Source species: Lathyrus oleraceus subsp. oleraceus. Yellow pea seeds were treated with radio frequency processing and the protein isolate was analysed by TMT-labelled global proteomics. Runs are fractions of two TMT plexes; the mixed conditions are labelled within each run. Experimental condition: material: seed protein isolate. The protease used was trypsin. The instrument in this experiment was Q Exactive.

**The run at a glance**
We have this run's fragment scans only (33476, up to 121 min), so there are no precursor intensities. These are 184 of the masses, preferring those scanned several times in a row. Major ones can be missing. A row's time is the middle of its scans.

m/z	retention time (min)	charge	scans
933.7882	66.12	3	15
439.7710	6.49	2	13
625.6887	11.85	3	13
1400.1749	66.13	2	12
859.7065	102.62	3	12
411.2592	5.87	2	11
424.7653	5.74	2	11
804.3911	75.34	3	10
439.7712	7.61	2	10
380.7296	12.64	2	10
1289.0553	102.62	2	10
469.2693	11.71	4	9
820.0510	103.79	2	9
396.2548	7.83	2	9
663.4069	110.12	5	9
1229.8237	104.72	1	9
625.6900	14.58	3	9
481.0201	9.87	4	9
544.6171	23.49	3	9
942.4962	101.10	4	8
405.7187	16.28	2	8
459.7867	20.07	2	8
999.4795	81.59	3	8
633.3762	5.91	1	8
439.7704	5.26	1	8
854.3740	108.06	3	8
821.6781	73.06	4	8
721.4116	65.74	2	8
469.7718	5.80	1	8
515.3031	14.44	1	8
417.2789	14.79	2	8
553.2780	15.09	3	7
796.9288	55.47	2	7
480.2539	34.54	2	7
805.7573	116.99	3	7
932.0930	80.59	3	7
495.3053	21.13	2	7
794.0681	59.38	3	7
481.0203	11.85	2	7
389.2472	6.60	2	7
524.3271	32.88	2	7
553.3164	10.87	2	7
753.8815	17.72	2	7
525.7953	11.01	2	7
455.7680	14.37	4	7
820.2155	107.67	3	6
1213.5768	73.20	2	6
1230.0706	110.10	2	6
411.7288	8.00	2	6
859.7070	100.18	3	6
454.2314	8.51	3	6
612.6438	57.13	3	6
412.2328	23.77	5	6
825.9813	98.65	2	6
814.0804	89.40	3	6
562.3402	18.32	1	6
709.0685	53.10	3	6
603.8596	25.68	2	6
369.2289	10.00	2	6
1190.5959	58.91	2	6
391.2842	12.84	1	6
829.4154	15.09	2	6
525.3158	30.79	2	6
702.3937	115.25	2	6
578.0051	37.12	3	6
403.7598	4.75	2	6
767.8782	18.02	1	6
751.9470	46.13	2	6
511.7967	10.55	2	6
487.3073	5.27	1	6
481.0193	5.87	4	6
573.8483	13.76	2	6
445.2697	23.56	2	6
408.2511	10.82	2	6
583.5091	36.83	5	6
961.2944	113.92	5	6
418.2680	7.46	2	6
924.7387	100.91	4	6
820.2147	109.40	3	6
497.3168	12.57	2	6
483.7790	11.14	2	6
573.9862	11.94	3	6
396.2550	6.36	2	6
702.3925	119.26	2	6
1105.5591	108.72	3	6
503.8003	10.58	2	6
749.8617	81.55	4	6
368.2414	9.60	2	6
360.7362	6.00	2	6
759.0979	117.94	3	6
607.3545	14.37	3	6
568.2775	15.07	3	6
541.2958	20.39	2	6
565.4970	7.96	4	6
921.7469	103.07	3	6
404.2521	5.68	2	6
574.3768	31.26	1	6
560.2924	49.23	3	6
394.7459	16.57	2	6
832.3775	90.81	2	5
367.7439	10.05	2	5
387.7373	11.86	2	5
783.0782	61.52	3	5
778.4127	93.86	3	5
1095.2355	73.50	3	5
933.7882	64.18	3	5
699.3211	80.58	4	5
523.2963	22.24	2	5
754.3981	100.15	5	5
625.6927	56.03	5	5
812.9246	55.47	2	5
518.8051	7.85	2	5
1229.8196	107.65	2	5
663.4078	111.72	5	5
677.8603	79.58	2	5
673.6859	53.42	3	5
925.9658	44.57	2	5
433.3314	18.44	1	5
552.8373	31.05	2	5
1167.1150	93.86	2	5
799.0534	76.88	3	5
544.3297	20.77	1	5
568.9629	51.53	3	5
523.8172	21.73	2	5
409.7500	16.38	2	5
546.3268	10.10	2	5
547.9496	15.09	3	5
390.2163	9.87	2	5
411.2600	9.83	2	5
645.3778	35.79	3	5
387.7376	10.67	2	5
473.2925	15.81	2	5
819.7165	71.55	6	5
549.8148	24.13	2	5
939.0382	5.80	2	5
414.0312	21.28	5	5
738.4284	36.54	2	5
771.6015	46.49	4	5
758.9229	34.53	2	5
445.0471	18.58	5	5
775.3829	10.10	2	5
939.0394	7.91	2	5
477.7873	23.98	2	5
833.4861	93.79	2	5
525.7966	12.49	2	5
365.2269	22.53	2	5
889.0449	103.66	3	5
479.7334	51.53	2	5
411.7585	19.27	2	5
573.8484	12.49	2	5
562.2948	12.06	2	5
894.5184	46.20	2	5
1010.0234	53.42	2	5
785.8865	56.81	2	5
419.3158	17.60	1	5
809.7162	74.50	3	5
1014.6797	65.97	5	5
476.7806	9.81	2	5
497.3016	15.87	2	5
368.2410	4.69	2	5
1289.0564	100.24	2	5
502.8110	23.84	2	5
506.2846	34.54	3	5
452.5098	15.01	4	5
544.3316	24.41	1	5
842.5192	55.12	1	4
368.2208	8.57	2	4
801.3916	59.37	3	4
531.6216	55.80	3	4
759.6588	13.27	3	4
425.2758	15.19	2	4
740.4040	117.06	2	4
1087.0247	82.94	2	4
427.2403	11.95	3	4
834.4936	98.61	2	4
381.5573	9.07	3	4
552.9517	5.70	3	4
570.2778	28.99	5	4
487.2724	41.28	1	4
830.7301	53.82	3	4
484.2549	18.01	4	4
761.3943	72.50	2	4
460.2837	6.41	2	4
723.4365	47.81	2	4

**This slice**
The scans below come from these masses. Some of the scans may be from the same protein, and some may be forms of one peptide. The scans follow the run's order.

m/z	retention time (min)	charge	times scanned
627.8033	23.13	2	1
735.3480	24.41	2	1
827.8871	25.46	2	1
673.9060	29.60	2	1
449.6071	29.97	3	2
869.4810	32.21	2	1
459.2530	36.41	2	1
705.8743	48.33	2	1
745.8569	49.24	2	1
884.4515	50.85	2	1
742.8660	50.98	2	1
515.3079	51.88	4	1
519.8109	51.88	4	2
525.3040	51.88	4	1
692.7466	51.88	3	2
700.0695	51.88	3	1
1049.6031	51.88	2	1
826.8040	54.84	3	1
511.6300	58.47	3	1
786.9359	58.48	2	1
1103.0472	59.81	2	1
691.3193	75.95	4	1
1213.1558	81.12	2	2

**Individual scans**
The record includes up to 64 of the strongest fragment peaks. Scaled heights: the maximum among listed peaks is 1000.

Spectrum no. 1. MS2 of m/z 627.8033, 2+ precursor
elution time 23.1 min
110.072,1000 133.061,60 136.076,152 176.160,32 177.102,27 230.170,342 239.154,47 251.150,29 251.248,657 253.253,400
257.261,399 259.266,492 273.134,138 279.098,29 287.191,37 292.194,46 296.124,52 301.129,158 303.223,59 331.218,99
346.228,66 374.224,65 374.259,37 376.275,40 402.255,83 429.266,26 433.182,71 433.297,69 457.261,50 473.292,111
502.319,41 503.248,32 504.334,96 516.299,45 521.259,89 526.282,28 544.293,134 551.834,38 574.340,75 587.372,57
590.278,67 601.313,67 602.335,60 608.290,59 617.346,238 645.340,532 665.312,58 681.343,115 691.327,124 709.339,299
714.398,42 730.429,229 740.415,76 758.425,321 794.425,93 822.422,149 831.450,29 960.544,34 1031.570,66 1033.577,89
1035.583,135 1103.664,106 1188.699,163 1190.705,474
Likeliest peptide: (+229.16)-GSM(+15.99)STIHYN (secure, 99%)
Peaks accounted for:
ion	m/z
H immonium	110.07
b5-CH4SO	645.34
tag ion	230.17
b6-CH4SO	758.43
b5	709.34
Y immonium	136.08
b6	822.42
b4-CH4SO	544.29
b5-H2O	691.33
a5	681.34
a6	794.43
b3	521.26
y3	433.18
b4-H2O	590.28
a2	346.23
b2	374.22
y1	133.06
b4	608.29
y2	296.12
b3-CH4SO	457.26
b1	287.19
b3-H2O	503.25
y2-NH3	279.10

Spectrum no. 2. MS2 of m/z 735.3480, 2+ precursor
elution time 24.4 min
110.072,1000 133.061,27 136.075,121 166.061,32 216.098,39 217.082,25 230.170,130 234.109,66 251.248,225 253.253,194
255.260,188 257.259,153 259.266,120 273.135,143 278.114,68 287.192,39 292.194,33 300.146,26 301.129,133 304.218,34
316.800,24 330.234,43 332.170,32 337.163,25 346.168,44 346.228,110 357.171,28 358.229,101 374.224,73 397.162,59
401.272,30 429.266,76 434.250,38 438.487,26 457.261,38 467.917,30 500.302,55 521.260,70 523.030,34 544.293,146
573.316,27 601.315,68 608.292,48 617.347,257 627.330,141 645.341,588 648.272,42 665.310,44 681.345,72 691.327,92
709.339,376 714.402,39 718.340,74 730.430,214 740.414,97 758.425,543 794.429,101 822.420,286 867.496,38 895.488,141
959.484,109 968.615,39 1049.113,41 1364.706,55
Compared with scan 1, the neutral mass is about 215.09 Da heavier. Recurring here: scan 1's b1, b2, b3, b4, b5, b6 and y1. Shifted by that mass: that scan's y3 to 648.27 (y5 here).
Likeliest peptide: (+229.16)-GSM(+15.99)STIHYNTN (secure, 99%)
Peaks accounted for:
ion	m/z
H immonium	110.07
b5-CH4SO	645.34
b6-CH4SO	758.43
b5	709.34
b6	822.42
b4-CH4SO	544.29
b7-CH4SO	895.49
tag ion	230.17
Y immonium	136.08
a2	346.23
b7	959.48
a6	794.43
b5-H2O	691.33
b2	374.22
a5	681.35
b3	521.26
y2	234.11
b4	608.29
y5	648.27
b1	287.19
y2-H2O	216.10
b3-CH4SO	457.26
y1	133.06
y2-NH3	217.08

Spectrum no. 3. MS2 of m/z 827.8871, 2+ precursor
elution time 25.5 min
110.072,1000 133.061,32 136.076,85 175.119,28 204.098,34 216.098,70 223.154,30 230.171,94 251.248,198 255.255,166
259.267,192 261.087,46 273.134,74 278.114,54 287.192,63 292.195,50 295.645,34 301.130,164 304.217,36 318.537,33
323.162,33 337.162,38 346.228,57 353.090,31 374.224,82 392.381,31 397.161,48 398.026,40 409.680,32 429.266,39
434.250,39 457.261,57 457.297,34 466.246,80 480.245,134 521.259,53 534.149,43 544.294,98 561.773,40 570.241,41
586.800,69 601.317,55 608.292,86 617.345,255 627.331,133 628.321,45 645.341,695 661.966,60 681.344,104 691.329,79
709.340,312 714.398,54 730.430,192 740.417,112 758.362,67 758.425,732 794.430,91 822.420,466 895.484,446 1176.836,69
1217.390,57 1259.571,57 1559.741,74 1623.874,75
Against scan 2, the neutral mass is about 185.08 Da heavier. The peaks in common include scan 2's b1, b2, b3, b4, b5, b6 and y1.
Likeliest peptide: (+229.16)-GSM(+15.99)STIHYNTNAN (secure, 99%)
Peaks accounted for:
ion	m/z
H immonium	110.07
b6-CH4SO	758.43
b5-CH4SO	645.34
b6	822.42
b7-CH4SO	895.48
b5	709.34
b7++	480.25
a5	681.34
b4-CH4SO	544.29
tag ion	230.17
a6	794.43
b4	608.29
Y immonium	136.08
b2	374.22
b5-H2O	691.33
b1	287.19
b3-CH4SO	457.26
a2	346.23
b3	521.26
b8++	561.77
y2	204.10
y1	133.06

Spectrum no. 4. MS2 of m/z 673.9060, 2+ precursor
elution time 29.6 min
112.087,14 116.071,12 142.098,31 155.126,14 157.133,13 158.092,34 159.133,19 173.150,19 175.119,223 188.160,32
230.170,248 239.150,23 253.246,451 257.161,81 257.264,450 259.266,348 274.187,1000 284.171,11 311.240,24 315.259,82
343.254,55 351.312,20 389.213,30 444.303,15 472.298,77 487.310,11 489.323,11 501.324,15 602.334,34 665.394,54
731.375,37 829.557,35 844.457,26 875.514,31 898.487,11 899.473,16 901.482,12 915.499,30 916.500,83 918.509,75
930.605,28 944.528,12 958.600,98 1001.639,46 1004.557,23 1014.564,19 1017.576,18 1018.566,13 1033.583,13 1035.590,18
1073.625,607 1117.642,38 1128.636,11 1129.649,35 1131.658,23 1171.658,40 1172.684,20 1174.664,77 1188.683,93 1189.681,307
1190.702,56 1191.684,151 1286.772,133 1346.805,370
Likeliest peptide: (+229.16)-IEK(+229.16)EDVR (secure, 99%)
Peaks accounted for:
ion	m/z
y2	274.19
b5	1073.63
precursor	1346.81
tag ion	230.17
y1	175.12
b4	958.60
a1	315.26
y2-NH3	257.16
b2	472.30
b1	343.25
precursor-NH3++	665.39
int(EK(+229.16)ED)	731.38
b3	829.56
y1-NH3	158.09
int(K(+229.16)ED)	602.33
y5	875.51
y3	389.21
a4	930.61
y6	1004.56
b6	1172.68
a2	444.30
R-NH3 immonium	112.09
int(EK(+229.16))	487.31

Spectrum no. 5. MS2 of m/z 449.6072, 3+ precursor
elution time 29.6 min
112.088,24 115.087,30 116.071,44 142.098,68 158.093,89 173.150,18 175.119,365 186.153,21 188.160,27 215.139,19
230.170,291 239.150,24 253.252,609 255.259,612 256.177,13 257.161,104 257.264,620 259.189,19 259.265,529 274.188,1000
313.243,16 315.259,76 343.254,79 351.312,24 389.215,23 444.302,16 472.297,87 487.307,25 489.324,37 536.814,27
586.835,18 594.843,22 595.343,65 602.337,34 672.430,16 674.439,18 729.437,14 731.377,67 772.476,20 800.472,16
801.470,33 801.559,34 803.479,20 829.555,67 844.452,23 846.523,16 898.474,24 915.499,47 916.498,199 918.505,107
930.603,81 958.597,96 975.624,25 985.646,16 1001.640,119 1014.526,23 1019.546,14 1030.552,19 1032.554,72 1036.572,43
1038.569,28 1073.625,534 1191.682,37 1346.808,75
The same neutral mass as scan 4, in a different charge state and at about the same time. Recurring here: scan 4's b1, b2, b3, b4, b5, y1, y2 and y3.
Likeliest peptide: (+229.16)-IEK(+229.16)EDVR (secure, 99%)
Peaks accounted for:
ion	m/z
y2	274.19
b5	1073.63
y1	175.12
tag ion	230.17
y2-NH3	257.16
b4	958.60
y1-NH3	158.09
b2	472.30
a4	930.60
b1	343.25
a1	315.26
precursor	1346.81
b3	829.56
int(EK(+229.16)ED)	731.38
a3	801.56
int(K(+229.16)ED)	602.34
R-NH3 immonium	112.09
y3	389.22
a2	444.30
y2-H2O	256.18

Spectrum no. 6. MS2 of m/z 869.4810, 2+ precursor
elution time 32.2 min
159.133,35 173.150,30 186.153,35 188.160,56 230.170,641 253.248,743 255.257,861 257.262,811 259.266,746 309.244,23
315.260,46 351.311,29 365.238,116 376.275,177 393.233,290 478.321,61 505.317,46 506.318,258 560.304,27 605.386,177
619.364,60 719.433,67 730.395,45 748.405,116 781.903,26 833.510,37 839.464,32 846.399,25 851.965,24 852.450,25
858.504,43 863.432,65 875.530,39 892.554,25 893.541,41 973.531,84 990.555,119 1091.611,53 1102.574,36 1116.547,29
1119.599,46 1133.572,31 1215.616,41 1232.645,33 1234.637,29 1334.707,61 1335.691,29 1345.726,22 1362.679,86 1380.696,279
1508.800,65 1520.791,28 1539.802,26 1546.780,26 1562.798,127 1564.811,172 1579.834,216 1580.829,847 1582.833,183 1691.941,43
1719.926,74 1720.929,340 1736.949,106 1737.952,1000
Likeliest peptide: (+229.16)-YLVNRDENEK(+229.16) (secure, 99%)
Peaks accounted for:
ion	m/z
precursor	1737.95
tag ion	230.17
b1	393.23
b2	506.32
b3	605.39
y1	376.28
b6	990.56
y4	748.41
a1	365.24
b9	1362.68
b6-NH3	973.53
b4	719.43
y5	863.43
a2	478.32
y3	619.36
a7	1091.61
y2	505.32
b7	1119.60
y4-H2O	730.40
b5-NH3	858.50
b5	875.53
b7-NH3	1102.57
y8	1232.65
y7	1133.57
y7-NH3	1116.55
b7++	560.30
y5-NH3	846.40
y9	1345.73

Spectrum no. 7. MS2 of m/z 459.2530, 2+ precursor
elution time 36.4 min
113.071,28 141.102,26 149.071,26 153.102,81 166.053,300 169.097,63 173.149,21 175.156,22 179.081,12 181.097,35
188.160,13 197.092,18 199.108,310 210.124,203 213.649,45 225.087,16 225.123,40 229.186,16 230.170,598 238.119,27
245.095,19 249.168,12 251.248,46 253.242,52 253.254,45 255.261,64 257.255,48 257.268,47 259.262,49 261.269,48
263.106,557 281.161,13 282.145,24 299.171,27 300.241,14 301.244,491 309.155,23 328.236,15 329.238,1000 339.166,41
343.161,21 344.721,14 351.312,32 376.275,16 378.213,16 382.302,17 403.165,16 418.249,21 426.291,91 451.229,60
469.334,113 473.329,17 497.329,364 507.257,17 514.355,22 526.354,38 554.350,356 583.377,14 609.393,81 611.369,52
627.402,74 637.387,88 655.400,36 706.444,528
Likeliest peptide: (+229.16)-VPAGTPM(+15.99) (secure, 98%)
Peaks accounted for:
ion	m/z
b1	329.24
tag ion	230.17
y2	263.11
a1	301.24
b3	497.33
b4	554.35
y2-CH4SO	199.11
y1	166.05
a3	469.33
b2	426.29
b5-H2O	637.39
a5	627.40
int(PA)	169.10
a4	526.35
b5	655.40
int(PA-CO)	141.10
y2-H2O	245.10
y4-H2O	403.17

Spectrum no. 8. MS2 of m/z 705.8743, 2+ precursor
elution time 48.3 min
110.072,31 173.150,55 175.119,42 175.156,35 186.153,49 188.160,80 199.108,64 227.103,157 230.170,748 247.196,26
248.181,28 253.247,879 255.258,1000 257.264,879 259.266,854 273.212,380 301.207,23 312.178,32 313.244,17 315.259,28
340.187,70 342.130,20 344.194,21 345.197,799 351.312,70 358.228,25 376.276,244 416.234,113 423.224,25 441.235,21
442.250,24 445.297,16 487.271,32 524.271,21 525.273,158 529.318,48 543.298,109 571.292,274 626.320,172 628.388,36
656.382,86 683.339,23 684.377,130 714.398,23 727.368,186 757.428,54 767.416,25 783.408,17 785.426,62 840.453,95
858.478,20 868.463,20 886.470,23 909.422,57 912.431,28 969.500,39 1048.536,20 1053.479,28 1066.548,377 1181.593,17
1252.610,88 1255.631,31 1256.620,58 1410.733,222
Likeliest peptide: [+229.1629]-DPELTTC[+45.9877]K[+229.1629] (probable, 90%)
Peaks accounted for:
ion	m/z
b1	345.20
tag ion	230.17
y7	1066.55
b3	571.29
y1	376.28
precursor	1410.73
y4	727.37
y3	626.32
y2	525.27
b4	684.38
a3	543.30
y5	840.45
a4	656.38
int(PEL)	340.19
b5	785.43
a5	757.43
y6	969.50
b5-H2O	767.42
b2	442.25
b6	886.47
int(PELT)	441.24
b6-H2O	868.46
a6	858.48
y7-H2O	1048.54

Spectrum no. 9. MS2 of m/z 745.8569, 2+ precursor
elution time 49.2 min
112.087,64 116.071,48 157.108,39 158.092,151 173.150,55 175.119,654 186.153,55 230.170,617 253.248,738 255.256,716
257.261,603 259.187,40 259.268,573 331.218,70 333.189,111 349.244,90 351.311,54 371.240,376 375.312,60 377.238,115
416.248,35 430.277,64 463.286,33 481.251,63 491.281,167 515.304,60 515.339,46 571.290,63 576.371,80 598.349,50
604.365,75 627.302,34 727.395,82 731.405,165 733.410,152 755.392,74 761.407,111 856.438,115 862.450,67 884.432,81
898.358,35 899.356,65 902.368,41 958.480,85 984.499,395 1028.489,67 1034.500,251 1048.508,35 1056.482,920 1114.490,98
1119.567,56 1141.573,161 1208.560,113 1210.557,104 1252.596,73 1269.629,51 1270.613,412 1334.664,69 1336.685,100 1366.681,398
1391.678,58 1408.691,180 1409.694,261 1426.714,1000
Likeliest peptide: (+229.16)-FNLEEGDIM(+15.99)R, carrying a sodium ion in place of a proton (+21.982 Da) at an undetermined site (probable, 90%)
Peaks accounted for:
ion	m/z
b7	1056.48
y1	175.12
tag ion	230.17
y3-CH4SO	371.24
b2	491.28
b4	733.41
y1-NH3	158.09
b1	377.24
a5	856.44
y9	1114.49
a1	349.24
b5	884.43
a3	576.37
b3	604.37
b9-CH4SO	1252.60
a7	1028.49
R-NH3 immonium	112.09
y1-H2O	157.11
a2	463.29

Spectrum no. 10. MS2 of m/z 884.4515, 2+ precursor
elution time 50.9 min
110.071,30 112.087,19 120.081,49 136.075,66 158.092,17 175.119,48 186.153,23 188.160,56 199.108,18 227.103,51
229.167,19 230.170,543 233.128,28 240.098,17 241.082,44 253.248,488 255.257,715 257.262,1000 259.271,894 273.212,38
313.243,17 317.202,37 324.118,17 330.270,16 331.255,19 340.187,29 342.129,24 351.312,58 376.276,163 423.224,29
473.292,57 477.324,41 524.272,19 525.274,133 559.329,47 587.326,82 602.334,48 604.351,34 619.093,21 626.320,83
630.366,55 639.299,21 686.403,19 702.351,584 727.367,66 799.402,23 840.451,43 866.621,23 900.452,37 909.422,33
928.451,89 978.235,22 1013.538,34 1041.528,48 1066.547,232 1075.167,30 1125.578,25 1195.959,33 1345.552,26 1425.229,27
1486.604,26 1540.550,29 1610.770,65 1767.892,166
Likeliest peptide: [+229.1629]-EK[+100.0160]DPELTTC[+45.9877]K[+229.1629] (uncertain, 40%)
Peaks accounted for:
ion	m/z
b3	702.35
tag ion	230.17
y7	1066.55
precursor	1767.89
y1	376.28
y2	525.27
b5	928.45
y3	626.32
b2	587.33
y4	727.37
b6	1041.53
a2	559.33
y5	840.45
a5	900.45
a6	1013.54
int(PEL)	340.19
int(DPE)	342.13
b4	799.40
int(DPE-H2O)	324.12

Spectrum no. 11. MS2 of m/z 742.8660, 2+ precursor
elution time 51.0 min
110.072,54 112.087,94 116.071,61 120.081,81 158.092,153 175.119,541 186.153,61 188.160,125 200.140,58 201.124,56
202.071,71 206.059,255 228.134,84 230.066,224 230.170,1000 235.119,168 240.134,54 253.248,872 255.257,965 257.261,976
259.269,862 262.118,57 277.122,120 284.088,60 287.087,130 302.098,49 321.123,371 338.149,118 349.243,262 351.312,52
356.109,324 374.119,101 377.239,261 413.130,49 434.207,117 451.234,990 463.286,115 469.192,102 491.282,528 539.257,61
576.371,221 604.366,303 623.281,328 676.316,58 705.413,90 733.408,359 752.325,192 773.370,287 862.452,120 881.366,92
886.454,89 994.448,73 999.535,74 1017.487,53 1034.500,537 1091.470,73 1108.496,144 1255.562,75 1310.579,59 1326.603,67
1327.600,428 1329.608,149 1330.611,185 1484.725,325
Against scan 9, this peptide measures about 5.98 Da lighter. The peaks in common include scan 9's b1, b2, b3, b4 and y1. Moved by the same mass: scan 9's y9 to 1108.50.
Likeliest peptide: (+229.16)-FNLEEGDIM(+31.99)R (probable, 90%)
Peaks accounted for:
ion	m/z
tag ion	230.17
y3	451.23
y1	175.12
b7	1034.50
b2	491.28
y2-NH3	321.12
b4	733.41
y5	623.28
precursor	1484.73
b3	604.37
a1	349.24
b1	377.24
a3	576.37
y6	752.33
y1-NH3	158.09
y9	1108.50
b5	862.45
int(IM(+31.99))	277.12
y2	338.15
y3-NH3	434.21
a2	463.29
R-NH3 immonium	112.09
y7	881.37
a4	705.41
int(NL)	228.13
F immonium	120.08
y8	994.45
y9-NH3	1091.47
int(EGD-H2O)	284.09
int(NL-CO)	200.14
int(EGD)	302.10

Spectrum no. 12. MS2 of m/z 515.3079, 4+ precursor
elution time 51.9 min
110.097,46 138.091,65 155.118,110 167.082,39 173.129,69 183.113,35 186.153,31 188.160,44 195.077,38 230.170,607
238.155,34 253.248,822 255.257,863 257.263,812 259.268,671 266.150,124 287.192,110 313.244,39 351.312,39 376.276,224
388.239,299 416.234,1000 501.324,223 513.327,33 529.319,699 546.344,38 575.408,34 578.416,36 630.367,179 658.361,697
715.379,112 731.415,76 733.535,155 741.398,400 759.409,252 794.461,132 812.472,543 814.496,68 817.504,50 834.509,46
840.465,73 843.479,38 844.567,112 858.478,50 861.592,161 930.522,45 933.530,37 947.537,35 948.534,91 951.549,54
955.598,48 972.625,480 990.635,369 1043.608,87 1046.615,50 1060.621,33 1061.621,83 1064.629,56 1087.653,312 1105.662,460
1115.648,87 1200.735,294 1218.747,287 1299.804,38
Likeliest peptide: (+229.16)-GELETVLD(-18.01)EQK(+229.16)K(+229.16) (favoured, 65%); else (+229.16)-GELETVLDE(-18.01)QK(+229.16)K(+229.16) (outside chance, 20%)
Positional isomers that this scan does not fully resolve.
Peaks accounted for (first sequence):
ion	m/z
b2	416.23
b3	529.32
b4	658.36
tag ion	230.17
y4-H2O	972.63
b5-H2O	741.40
y4	990.64
y5	1087.65
a2	388.24
y6	1200.74
b5	759.41
y1	376.28
a3	501.32
a4	630.37
y3	861.59
y2	733.54
y3-NH3	844.57
b1	287.19
a5	731.42
b6-H2O	840.47
b6	858.48
y7	1299.80

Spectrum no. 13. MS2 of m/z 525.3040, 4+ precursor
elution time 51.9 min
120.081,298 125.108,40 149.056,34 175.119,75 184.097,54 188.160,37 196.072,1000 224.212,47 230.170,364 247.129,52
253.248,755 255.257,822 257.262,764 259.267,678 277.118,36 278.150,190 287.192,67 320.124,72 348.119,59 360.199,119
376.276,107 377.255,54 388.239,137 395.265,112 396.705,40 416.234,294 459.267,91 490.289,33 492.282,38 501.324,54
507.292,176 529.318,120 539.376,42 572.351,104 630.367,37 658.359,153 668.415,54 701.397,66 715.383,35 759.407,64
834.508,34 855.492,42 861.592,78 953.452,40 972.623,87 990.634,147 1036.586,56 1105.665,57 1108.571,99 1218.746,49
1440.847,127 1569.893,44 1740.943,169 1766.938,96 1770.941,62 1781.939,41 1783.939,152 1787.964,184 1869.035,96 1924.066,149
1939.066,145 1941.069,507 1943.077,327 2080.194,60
Likeliest peptide: no confident match

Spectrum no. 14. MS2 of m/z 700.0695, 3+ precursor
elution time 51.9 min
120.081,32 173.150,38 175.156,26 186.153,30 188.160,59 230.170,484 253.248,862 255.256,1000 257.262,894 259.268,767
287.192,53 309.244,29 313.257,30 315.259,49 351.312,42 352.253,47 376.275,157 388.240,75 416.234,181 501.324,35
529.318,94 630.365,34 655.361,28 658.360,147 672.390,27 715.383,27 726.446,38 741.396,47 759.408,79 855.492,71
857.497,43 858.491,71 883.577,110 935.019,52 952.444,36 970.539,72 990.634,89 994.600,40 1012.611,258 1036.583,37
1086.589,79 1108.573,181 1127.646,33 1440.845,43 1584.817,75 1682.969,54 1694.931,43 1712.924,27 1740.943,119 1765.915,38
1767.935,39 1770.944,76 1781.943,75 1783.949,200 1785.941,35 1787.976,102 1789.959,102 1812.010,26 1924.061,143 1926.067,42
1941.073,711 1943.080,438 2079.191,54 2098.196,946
Likeliest peptide: (+229.16)-GELETVLDEQK(+229.16)K(+229.16) with a sodium ion in place of a proton (+21.982 Da) (unlocalised) (uncertain, 40%)
Peaks accounted for:
ion	m/z
precursor	2098.20
tag ion	230.17
y4	1012.61
b2	416.23
y1	376.28
b4	658.36
b3	529.32
b8	1086.59
b5	759.41
a2	388.24
y10	1682.97
b1	287.19
b5-H2O	741.40
y8	1440.85
y4-H2O	994.60
a3	501.32
a4	630.37
y5	1127.65
y11	1812.01

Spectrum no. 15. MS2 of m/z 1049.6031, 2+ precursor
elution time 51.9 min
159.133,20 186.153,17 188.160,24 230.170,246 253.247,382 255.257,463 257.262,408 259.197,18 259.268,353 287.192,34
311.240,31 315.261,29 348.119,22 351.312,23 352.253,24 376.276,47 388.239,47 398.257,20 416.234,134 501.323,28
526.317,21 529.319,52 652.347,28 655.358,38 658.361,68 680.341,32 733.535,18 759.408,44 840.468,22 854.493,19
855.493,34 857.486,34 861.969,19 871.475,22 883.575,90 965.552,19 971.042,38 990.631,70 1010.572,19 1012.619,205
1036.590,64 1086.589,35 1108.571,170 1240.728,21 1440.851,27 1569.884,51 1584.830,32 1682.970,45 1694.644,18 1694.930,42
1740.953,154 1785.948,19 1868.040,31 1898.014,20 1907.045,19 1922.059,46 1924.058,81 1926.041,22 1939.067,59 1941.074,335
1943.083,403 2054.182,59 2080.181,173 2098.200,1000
Likeliest peptide: (+229.16)-GELETVLDEQK(+229.16)K(+229.16) + a sodium ion in place of a proton (+21.982 Da) (site open) (uncertain, 40%)
Peaks accounted for:
ion	m/z
precursor	2098.20
tag ion	230.17
y4	1012.62
b2	416.23
b4	658.36
b3	529.32
y9	1569.88
a2	388.24
y1	376.28
y10	1682.97
b5	759.41
b8	1086.59
b1	287.19
a3	501.32
y8	1440.85
b6-H2O	840.47
y6	1240.73
b11++	861.97
y2	733.54
a1	259.20

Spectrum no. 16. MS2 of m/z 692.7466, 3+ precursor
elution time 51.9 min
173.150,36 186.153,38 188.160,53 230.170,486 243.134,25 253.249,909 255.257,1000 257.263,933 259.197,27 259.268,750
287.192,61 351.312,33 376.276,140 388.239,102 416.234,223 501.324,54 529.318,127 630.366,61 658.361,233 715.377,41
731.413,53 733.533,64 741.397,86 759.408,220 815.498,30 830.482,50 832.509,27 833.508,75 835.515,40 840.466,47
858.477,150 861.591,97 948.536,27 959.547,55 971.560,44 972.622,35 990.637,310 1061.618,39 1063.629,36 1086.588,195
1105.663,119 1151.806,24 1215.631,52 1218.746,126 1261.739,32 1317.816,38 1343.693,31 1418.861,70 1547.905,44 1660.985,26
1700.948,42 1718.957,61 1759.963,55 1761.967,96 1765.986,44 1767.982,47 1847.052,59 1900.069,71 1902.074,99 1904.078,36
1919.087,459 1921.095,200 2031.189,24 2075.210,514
Likeliest peptide: (+229.16)-GELETVLDEQK(+229.16)K(+229.16) (secure, 99%)
Peaks accounted for:
ion	m/z
tag ion	230.17
y4	990.64
b4	658.36
b2	416.23
b5	759.41
b8	1086.59
b6	858.48
y1	376.28
b3	529.32
y6	1218.75
y5	1105.66
a2	388.24
y3	861.59
b5-H2O	741.40
y8	1418.86
y2	733.53
b1	287.19
a4	630.37
a3	501.32
a5	731.41
b9	1215.63
a6	830.48
b6-H2O	840.47
b7	971.56
y9	1547.91
b11	1700.95
y7	1317.82
y4-H2O	972.62
b10	1343.69
a1	259.20
y10	1660.99

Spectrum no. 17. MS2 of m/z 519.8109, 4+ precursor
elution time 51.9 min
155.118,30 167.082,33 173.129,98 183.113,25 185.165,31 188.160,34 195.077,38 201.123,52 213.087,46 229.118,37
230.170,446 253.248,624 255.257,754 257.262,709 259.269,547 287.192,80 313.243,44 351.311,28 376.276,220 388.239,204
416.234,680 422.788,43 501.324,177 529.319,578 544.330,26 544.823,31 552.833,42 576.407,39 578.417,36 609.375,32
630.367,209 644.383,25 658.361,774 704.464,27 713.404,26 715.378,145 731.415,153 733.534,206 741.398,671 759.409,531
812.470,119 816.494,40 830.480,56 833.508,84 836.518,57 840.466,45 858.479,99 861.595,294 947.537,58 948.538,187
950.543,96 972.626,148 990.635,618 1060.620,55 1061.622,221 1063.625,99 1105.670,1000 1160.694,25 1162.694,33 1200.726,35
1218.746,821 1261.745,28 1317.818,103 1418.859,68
The same neutral mass as scan 16, in a different charge state and at about the same time. Recurring here: scan 16's y1, y2, y3, y4, y5, y6, y7 and y8.
Likeliest peptide: (+229.16)-GELETVLDEQK(+229.16)K(+229.16) (secure, 99%)
Peaks accounted for:
ion	m/z
y5	1105.67
y6	1218.75
b4	658.36
b2	416.23
b5-H2O	741.40
y4	990.64
b3	529.32
b5	759.41
tag ion	230.17
y3	861.60
y1	376.28
a4	630.37
y2	733.53
a2	388.24
a3	501.32
a5	731.42
y4-H2O	972.63
y7	1317.82
b6	858.48
int(TV-CO)	173.13
b1	287.19
y8	1418.86
a6	830.48
int(TV)	201.12
b6-H2O	840.47
y3-NH3++	422.79
int(LD)	229.12
y6-H2O	1200.73
y5-NH3++	544.82
y5-H2O++	544.33
int(TV-H2O)	183.11

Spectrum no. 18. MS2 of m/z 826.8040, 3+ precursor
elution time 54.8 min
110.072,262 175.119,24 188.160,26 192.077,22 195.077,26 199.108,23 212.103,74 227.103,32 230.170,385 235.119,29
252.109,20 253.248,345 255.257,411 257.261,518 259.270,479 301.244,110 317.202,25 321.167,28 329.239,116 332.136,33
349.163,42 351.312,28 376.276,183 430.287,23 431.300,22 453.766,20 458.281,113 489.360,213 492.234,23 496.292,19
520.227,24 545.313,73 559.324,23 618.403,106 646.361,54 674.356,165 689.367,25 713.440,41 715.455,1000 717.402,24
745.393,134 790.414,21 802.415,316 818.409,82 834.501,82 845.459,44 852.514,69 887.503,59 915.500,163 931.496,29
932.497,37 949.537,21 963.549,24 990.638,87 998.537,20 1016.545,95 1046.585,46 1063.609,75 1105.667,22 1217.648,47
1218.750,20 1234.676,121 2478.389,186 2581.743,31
Likeliest peptide: (+229.16)-SSK(+100.02)GELETVLDEQK(+229.16)K(+229.16) (uncertain, 40%)
Peaks accounted for:
ion	m/z
tag ion	230.17
precursor	2478.39
y1	376.28
y4	990.64
b5	818.41
b6	931.50
b4	689.37
b1	317.20
y5	1105.67
y3++	431.30
a5	790.41
y6	1218.75

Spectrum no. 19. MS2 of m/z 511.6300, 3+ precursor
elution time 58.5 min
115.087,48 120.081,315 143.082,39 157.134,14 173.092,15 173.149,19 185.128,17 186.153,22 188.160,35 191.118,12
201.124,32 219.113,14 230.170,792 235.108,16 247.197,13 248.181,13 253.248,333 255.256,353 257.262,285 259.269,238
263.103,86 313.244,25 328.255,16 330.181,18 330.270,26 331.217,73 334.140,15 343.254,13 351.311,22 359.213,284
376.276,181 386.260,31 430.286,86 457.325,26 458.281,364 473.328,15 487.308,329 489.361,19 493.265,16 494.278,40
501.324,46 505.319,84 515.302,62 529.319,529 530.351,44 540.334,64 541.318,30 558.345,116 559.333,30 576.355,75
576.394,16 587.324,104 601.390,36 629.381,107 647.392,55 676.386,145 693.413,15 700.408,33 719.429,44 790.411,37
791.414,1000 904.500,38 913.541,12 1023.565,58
Likeliest peptide: unassigned

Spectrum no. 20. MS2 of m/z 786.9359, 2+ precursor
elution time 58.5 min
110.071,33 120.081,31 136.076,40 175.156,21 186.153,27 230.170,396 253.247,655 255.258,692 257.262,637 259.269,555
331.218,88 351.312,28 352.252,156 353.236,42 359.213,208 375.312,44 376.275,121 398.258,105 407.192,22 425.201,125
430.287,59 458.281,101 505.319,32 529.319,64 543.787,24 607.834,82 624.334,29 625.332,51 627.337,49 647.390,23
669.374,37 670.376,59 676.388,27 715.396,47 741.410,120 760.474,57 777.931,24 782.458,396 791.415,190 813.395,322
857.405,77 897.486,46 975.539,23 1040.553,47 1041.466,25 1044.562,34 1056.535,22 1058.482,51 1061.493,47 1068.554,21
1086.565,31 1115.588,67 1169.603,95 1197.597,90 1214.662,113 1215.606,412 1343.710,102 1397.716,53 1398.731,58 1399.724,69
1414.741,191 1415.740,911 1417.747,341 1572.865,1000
Likeliest peptide: unidentified

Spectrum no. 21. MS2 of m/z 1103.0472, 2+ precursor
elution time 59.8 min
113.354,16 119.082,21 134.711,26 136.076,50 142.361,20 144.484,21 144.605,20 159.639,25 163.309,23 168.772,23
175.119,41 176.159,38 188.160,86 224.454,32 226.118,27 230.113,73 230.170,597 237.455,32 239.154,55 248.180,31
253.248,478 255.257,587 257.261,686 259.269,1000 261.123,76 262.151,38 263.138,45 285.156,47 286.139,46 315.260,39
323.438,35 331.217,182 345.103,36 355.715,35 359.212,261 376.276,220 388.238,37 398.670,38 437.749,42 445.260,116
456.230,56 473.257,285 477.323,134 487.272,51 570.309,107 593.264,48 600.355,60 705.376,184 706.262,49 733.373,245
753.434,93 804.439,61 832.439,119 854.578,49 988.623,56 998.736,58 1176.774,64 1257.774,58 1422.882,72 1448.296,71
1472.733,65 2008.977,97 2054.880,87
Likeliest peptide: (+229.16)-ENPYVFEDNDFETK(+229.16) (secure, 99%)
Peaks accounted for:
ion	m/z
tag ion	230.17
b2	473.26
b1	359.21
b4	733.37
y1	376.28
a4	705.38
a1	331.22
y2	477.32
b5	832.44
a2	445.26
b3	570.31
y4	753.43
b2-NH3	456.23
Y immonium	136.08
int(DND)	345.10

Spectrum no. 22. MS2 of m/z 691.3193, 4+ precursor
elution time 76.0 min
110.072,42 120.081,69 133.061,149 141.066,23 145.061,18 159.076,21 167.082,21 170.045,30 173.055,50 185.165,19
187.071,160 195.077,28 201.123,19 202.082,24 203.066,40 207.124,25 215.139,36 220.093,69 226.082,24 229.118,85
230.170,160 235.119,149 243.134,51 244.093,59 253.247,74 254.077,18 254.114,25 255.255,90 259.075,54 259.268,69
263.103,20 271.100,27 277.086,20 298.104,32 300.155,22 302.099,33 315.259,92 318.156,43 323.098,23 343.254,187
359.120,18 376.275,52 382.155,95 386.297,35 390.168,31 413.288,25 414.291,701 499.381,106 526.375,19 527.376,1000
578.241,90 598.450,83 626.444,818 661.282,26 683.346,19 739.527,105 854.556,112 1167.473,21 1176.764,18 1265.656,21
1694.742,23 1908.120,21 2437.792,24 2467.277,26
Likeliest peptide: [+229.1629]-IALVIDGEGELEMAC[+45.9877]PHMPSSSSN (probable, 90%)
Peaks accounted for:
ion	m/z
b3	527.38
b4	626.44
b2	414.29
b1	343.25
tag ion	230.17
int(GE)	187.07
int(PH)	235.12
y1	133.06
b6	854.56
a3	499.38
b5	739.53
a1	315.26
y6	578.24
int(ID)	229.12
a4	598.45
y2	220.09
int(GEG)	244.09
int(EL)	243.13
int(DG)	173.06
H immonium	110.07
y2-NH3	203.07
int(EL-CO)	215.14
a2	386.30
int(DGE)	302.10
int(PH-CO)	207.12
int(GEG-H2O)	226.08
y2-H2O	202.08
int(GEL)	300.16
int(GE-CO)	159.08
int(ID-CO)	201.12
int(DGEG)	359.12
int(DG-CO)	145.06

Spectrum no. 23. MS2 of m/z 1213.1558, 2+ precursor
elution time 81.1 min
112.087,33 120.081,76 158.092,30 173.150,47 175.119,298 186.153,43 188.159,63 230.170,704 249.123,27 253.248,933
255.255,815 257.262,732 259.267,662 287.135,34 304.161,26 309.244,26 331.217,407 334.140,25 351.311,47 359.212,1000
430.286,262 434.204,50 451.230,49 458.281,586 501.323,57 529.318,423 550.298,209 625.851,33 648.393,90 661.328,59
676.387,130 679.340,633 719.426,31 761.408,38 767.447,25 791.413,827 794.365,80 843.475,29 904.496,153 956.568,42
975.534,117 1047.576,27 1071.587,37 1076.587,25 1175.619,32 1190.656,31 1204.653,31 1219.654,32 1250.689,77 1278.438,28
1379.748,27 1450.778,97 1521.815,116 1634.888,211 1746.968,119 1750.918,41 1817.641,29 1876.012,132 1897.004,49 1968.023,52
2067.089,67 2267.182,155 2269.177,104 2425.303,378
Likeliest peptide: (+229.16)-EVAFDIAAEK(+229.16)VDEVFER (secure, 99%)
Peaks accounted for:
ion	m/z
b1	359.21
b5	791.41
tag ion	230.17
y5	679.34
b2	458.28
b3	529.32
a1	331.22
precursor	2425.30
y1	175.12
a2	430.29
y12	1634.89
y4	550.30
b6	904.50
b13	1876.01
b4	676.39
b12	1746.97
b7	975.53
y11	1521.82
y10	1450.78
a4	648.39
y6	794.37
y8	1250.69
F immonium	120.08
y16	2067.09
y5-H2O	661.33
a3	501.32
y15	1968.02
y3-NH3	434.20
y14	1897.00
y3	451.23
y11++	761.41
y2-NH3	287.14
y8++	625.85
R-NH3 immonium	112.09
b9	1175.62
y1-NH3	158.09
y9	1379.75
y2	304.16
int(AFD)	334.14

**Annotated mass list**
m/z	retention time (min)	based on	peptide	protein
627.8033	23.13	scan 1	(+229.16)-GSM(+15.99)STIHYN	p54
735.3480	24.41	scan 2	(+229.16)-GSM(+15.99)STIHYNTN	p54
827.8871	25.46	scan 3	(+229.16)-GSM(+15.99)STIHYNTNAN	p54
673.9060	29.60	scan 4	(+229.16)-IEK(+229.16)EDVR	p54
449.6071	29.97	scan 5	(+229.16)-IEK(+229.16)EDVR	p54
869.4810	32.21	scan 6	(+229.16)-YLVNRDENEK(+229.16)	p54
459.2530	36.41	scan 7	(+229.16)-VPAGTPM(+15.99)	p54
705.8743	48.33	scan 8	[+229.1629]-DPELTTC[+45.9877]K[+229.1629]	p54
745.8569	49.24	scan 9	(+229.16)-FNLEEGDIM(+15.99)R plus a sodium ion in place of a proton (+21.982 Da), site not determined	p54
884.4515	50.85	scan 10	[+229.1629]-EK[+100.0160]DPELTTC[+45.9877]K[+229.1629] (only a guess)	p54, if the peptide is right
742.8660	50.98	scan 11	(+229.16)-FNLEEGDIM(+31.99)R	p54
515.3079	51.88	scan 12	(+229.16)-GELETVLD(-18.01)EQK(+229.16)K(+229.16) (site uncertain)	p54
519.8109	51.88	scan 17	(+229.16)-GELETVLDEQK(+229.16)K(+229.16)	p54
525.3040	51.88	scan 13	not assigned	-
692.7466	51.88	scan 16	(+229.16)-GELETVLDEQK(+229.16)K(+229.16)	p54
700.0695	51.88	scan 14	(+229.16)-GELETVLDEQK(+229.16)K(+229.16) and a sodium ion in place of a proton (+21.982 Da), position not fixed by the fragments (only a guess)	p54, if the peptide is right
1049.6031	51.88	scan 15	(+229.16)-GELETVLDEQK(+229.16)K(+229.16), carrying a sodium ion in place of a proton (+21.982 Da) at an undetermined site (only a guess)	p54, if the peptide is right
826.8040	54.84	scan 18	(+229.16)-SSK(+100.02)GELETVLDEQK(+229.16)K(+229.16) (only a guess)	p54, if the peptide is right
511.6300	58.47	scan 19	not assigned	-
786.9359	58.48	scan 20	not assigned	-
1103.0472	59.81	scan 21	(+229.16)-ENPYVFEDNDFETK(+229.16)	p54
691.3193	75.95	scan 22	[+229.1629]-IALVIDGEGELEMAC[+45.9877]PHMPSSSSN	p54
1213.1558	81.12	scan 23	(+229.16)-EVAFDIAAEK(+229.16)VDEVFER	p54

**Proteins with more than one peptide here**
- Scans 1, 2, 3, 4, 5, 6, 7, 8, 9, 11, 12, 16, 17, 21, 22 and 23: 12 peptides of p54 protein (p54, O49927). These scans cover residues 32-39, 88-101, 172-198, 249-260, 266-272, 334-346, 348-371 and 445-461 of its 483 residues. Scans 10, 14, 15 and 18 may belong here too.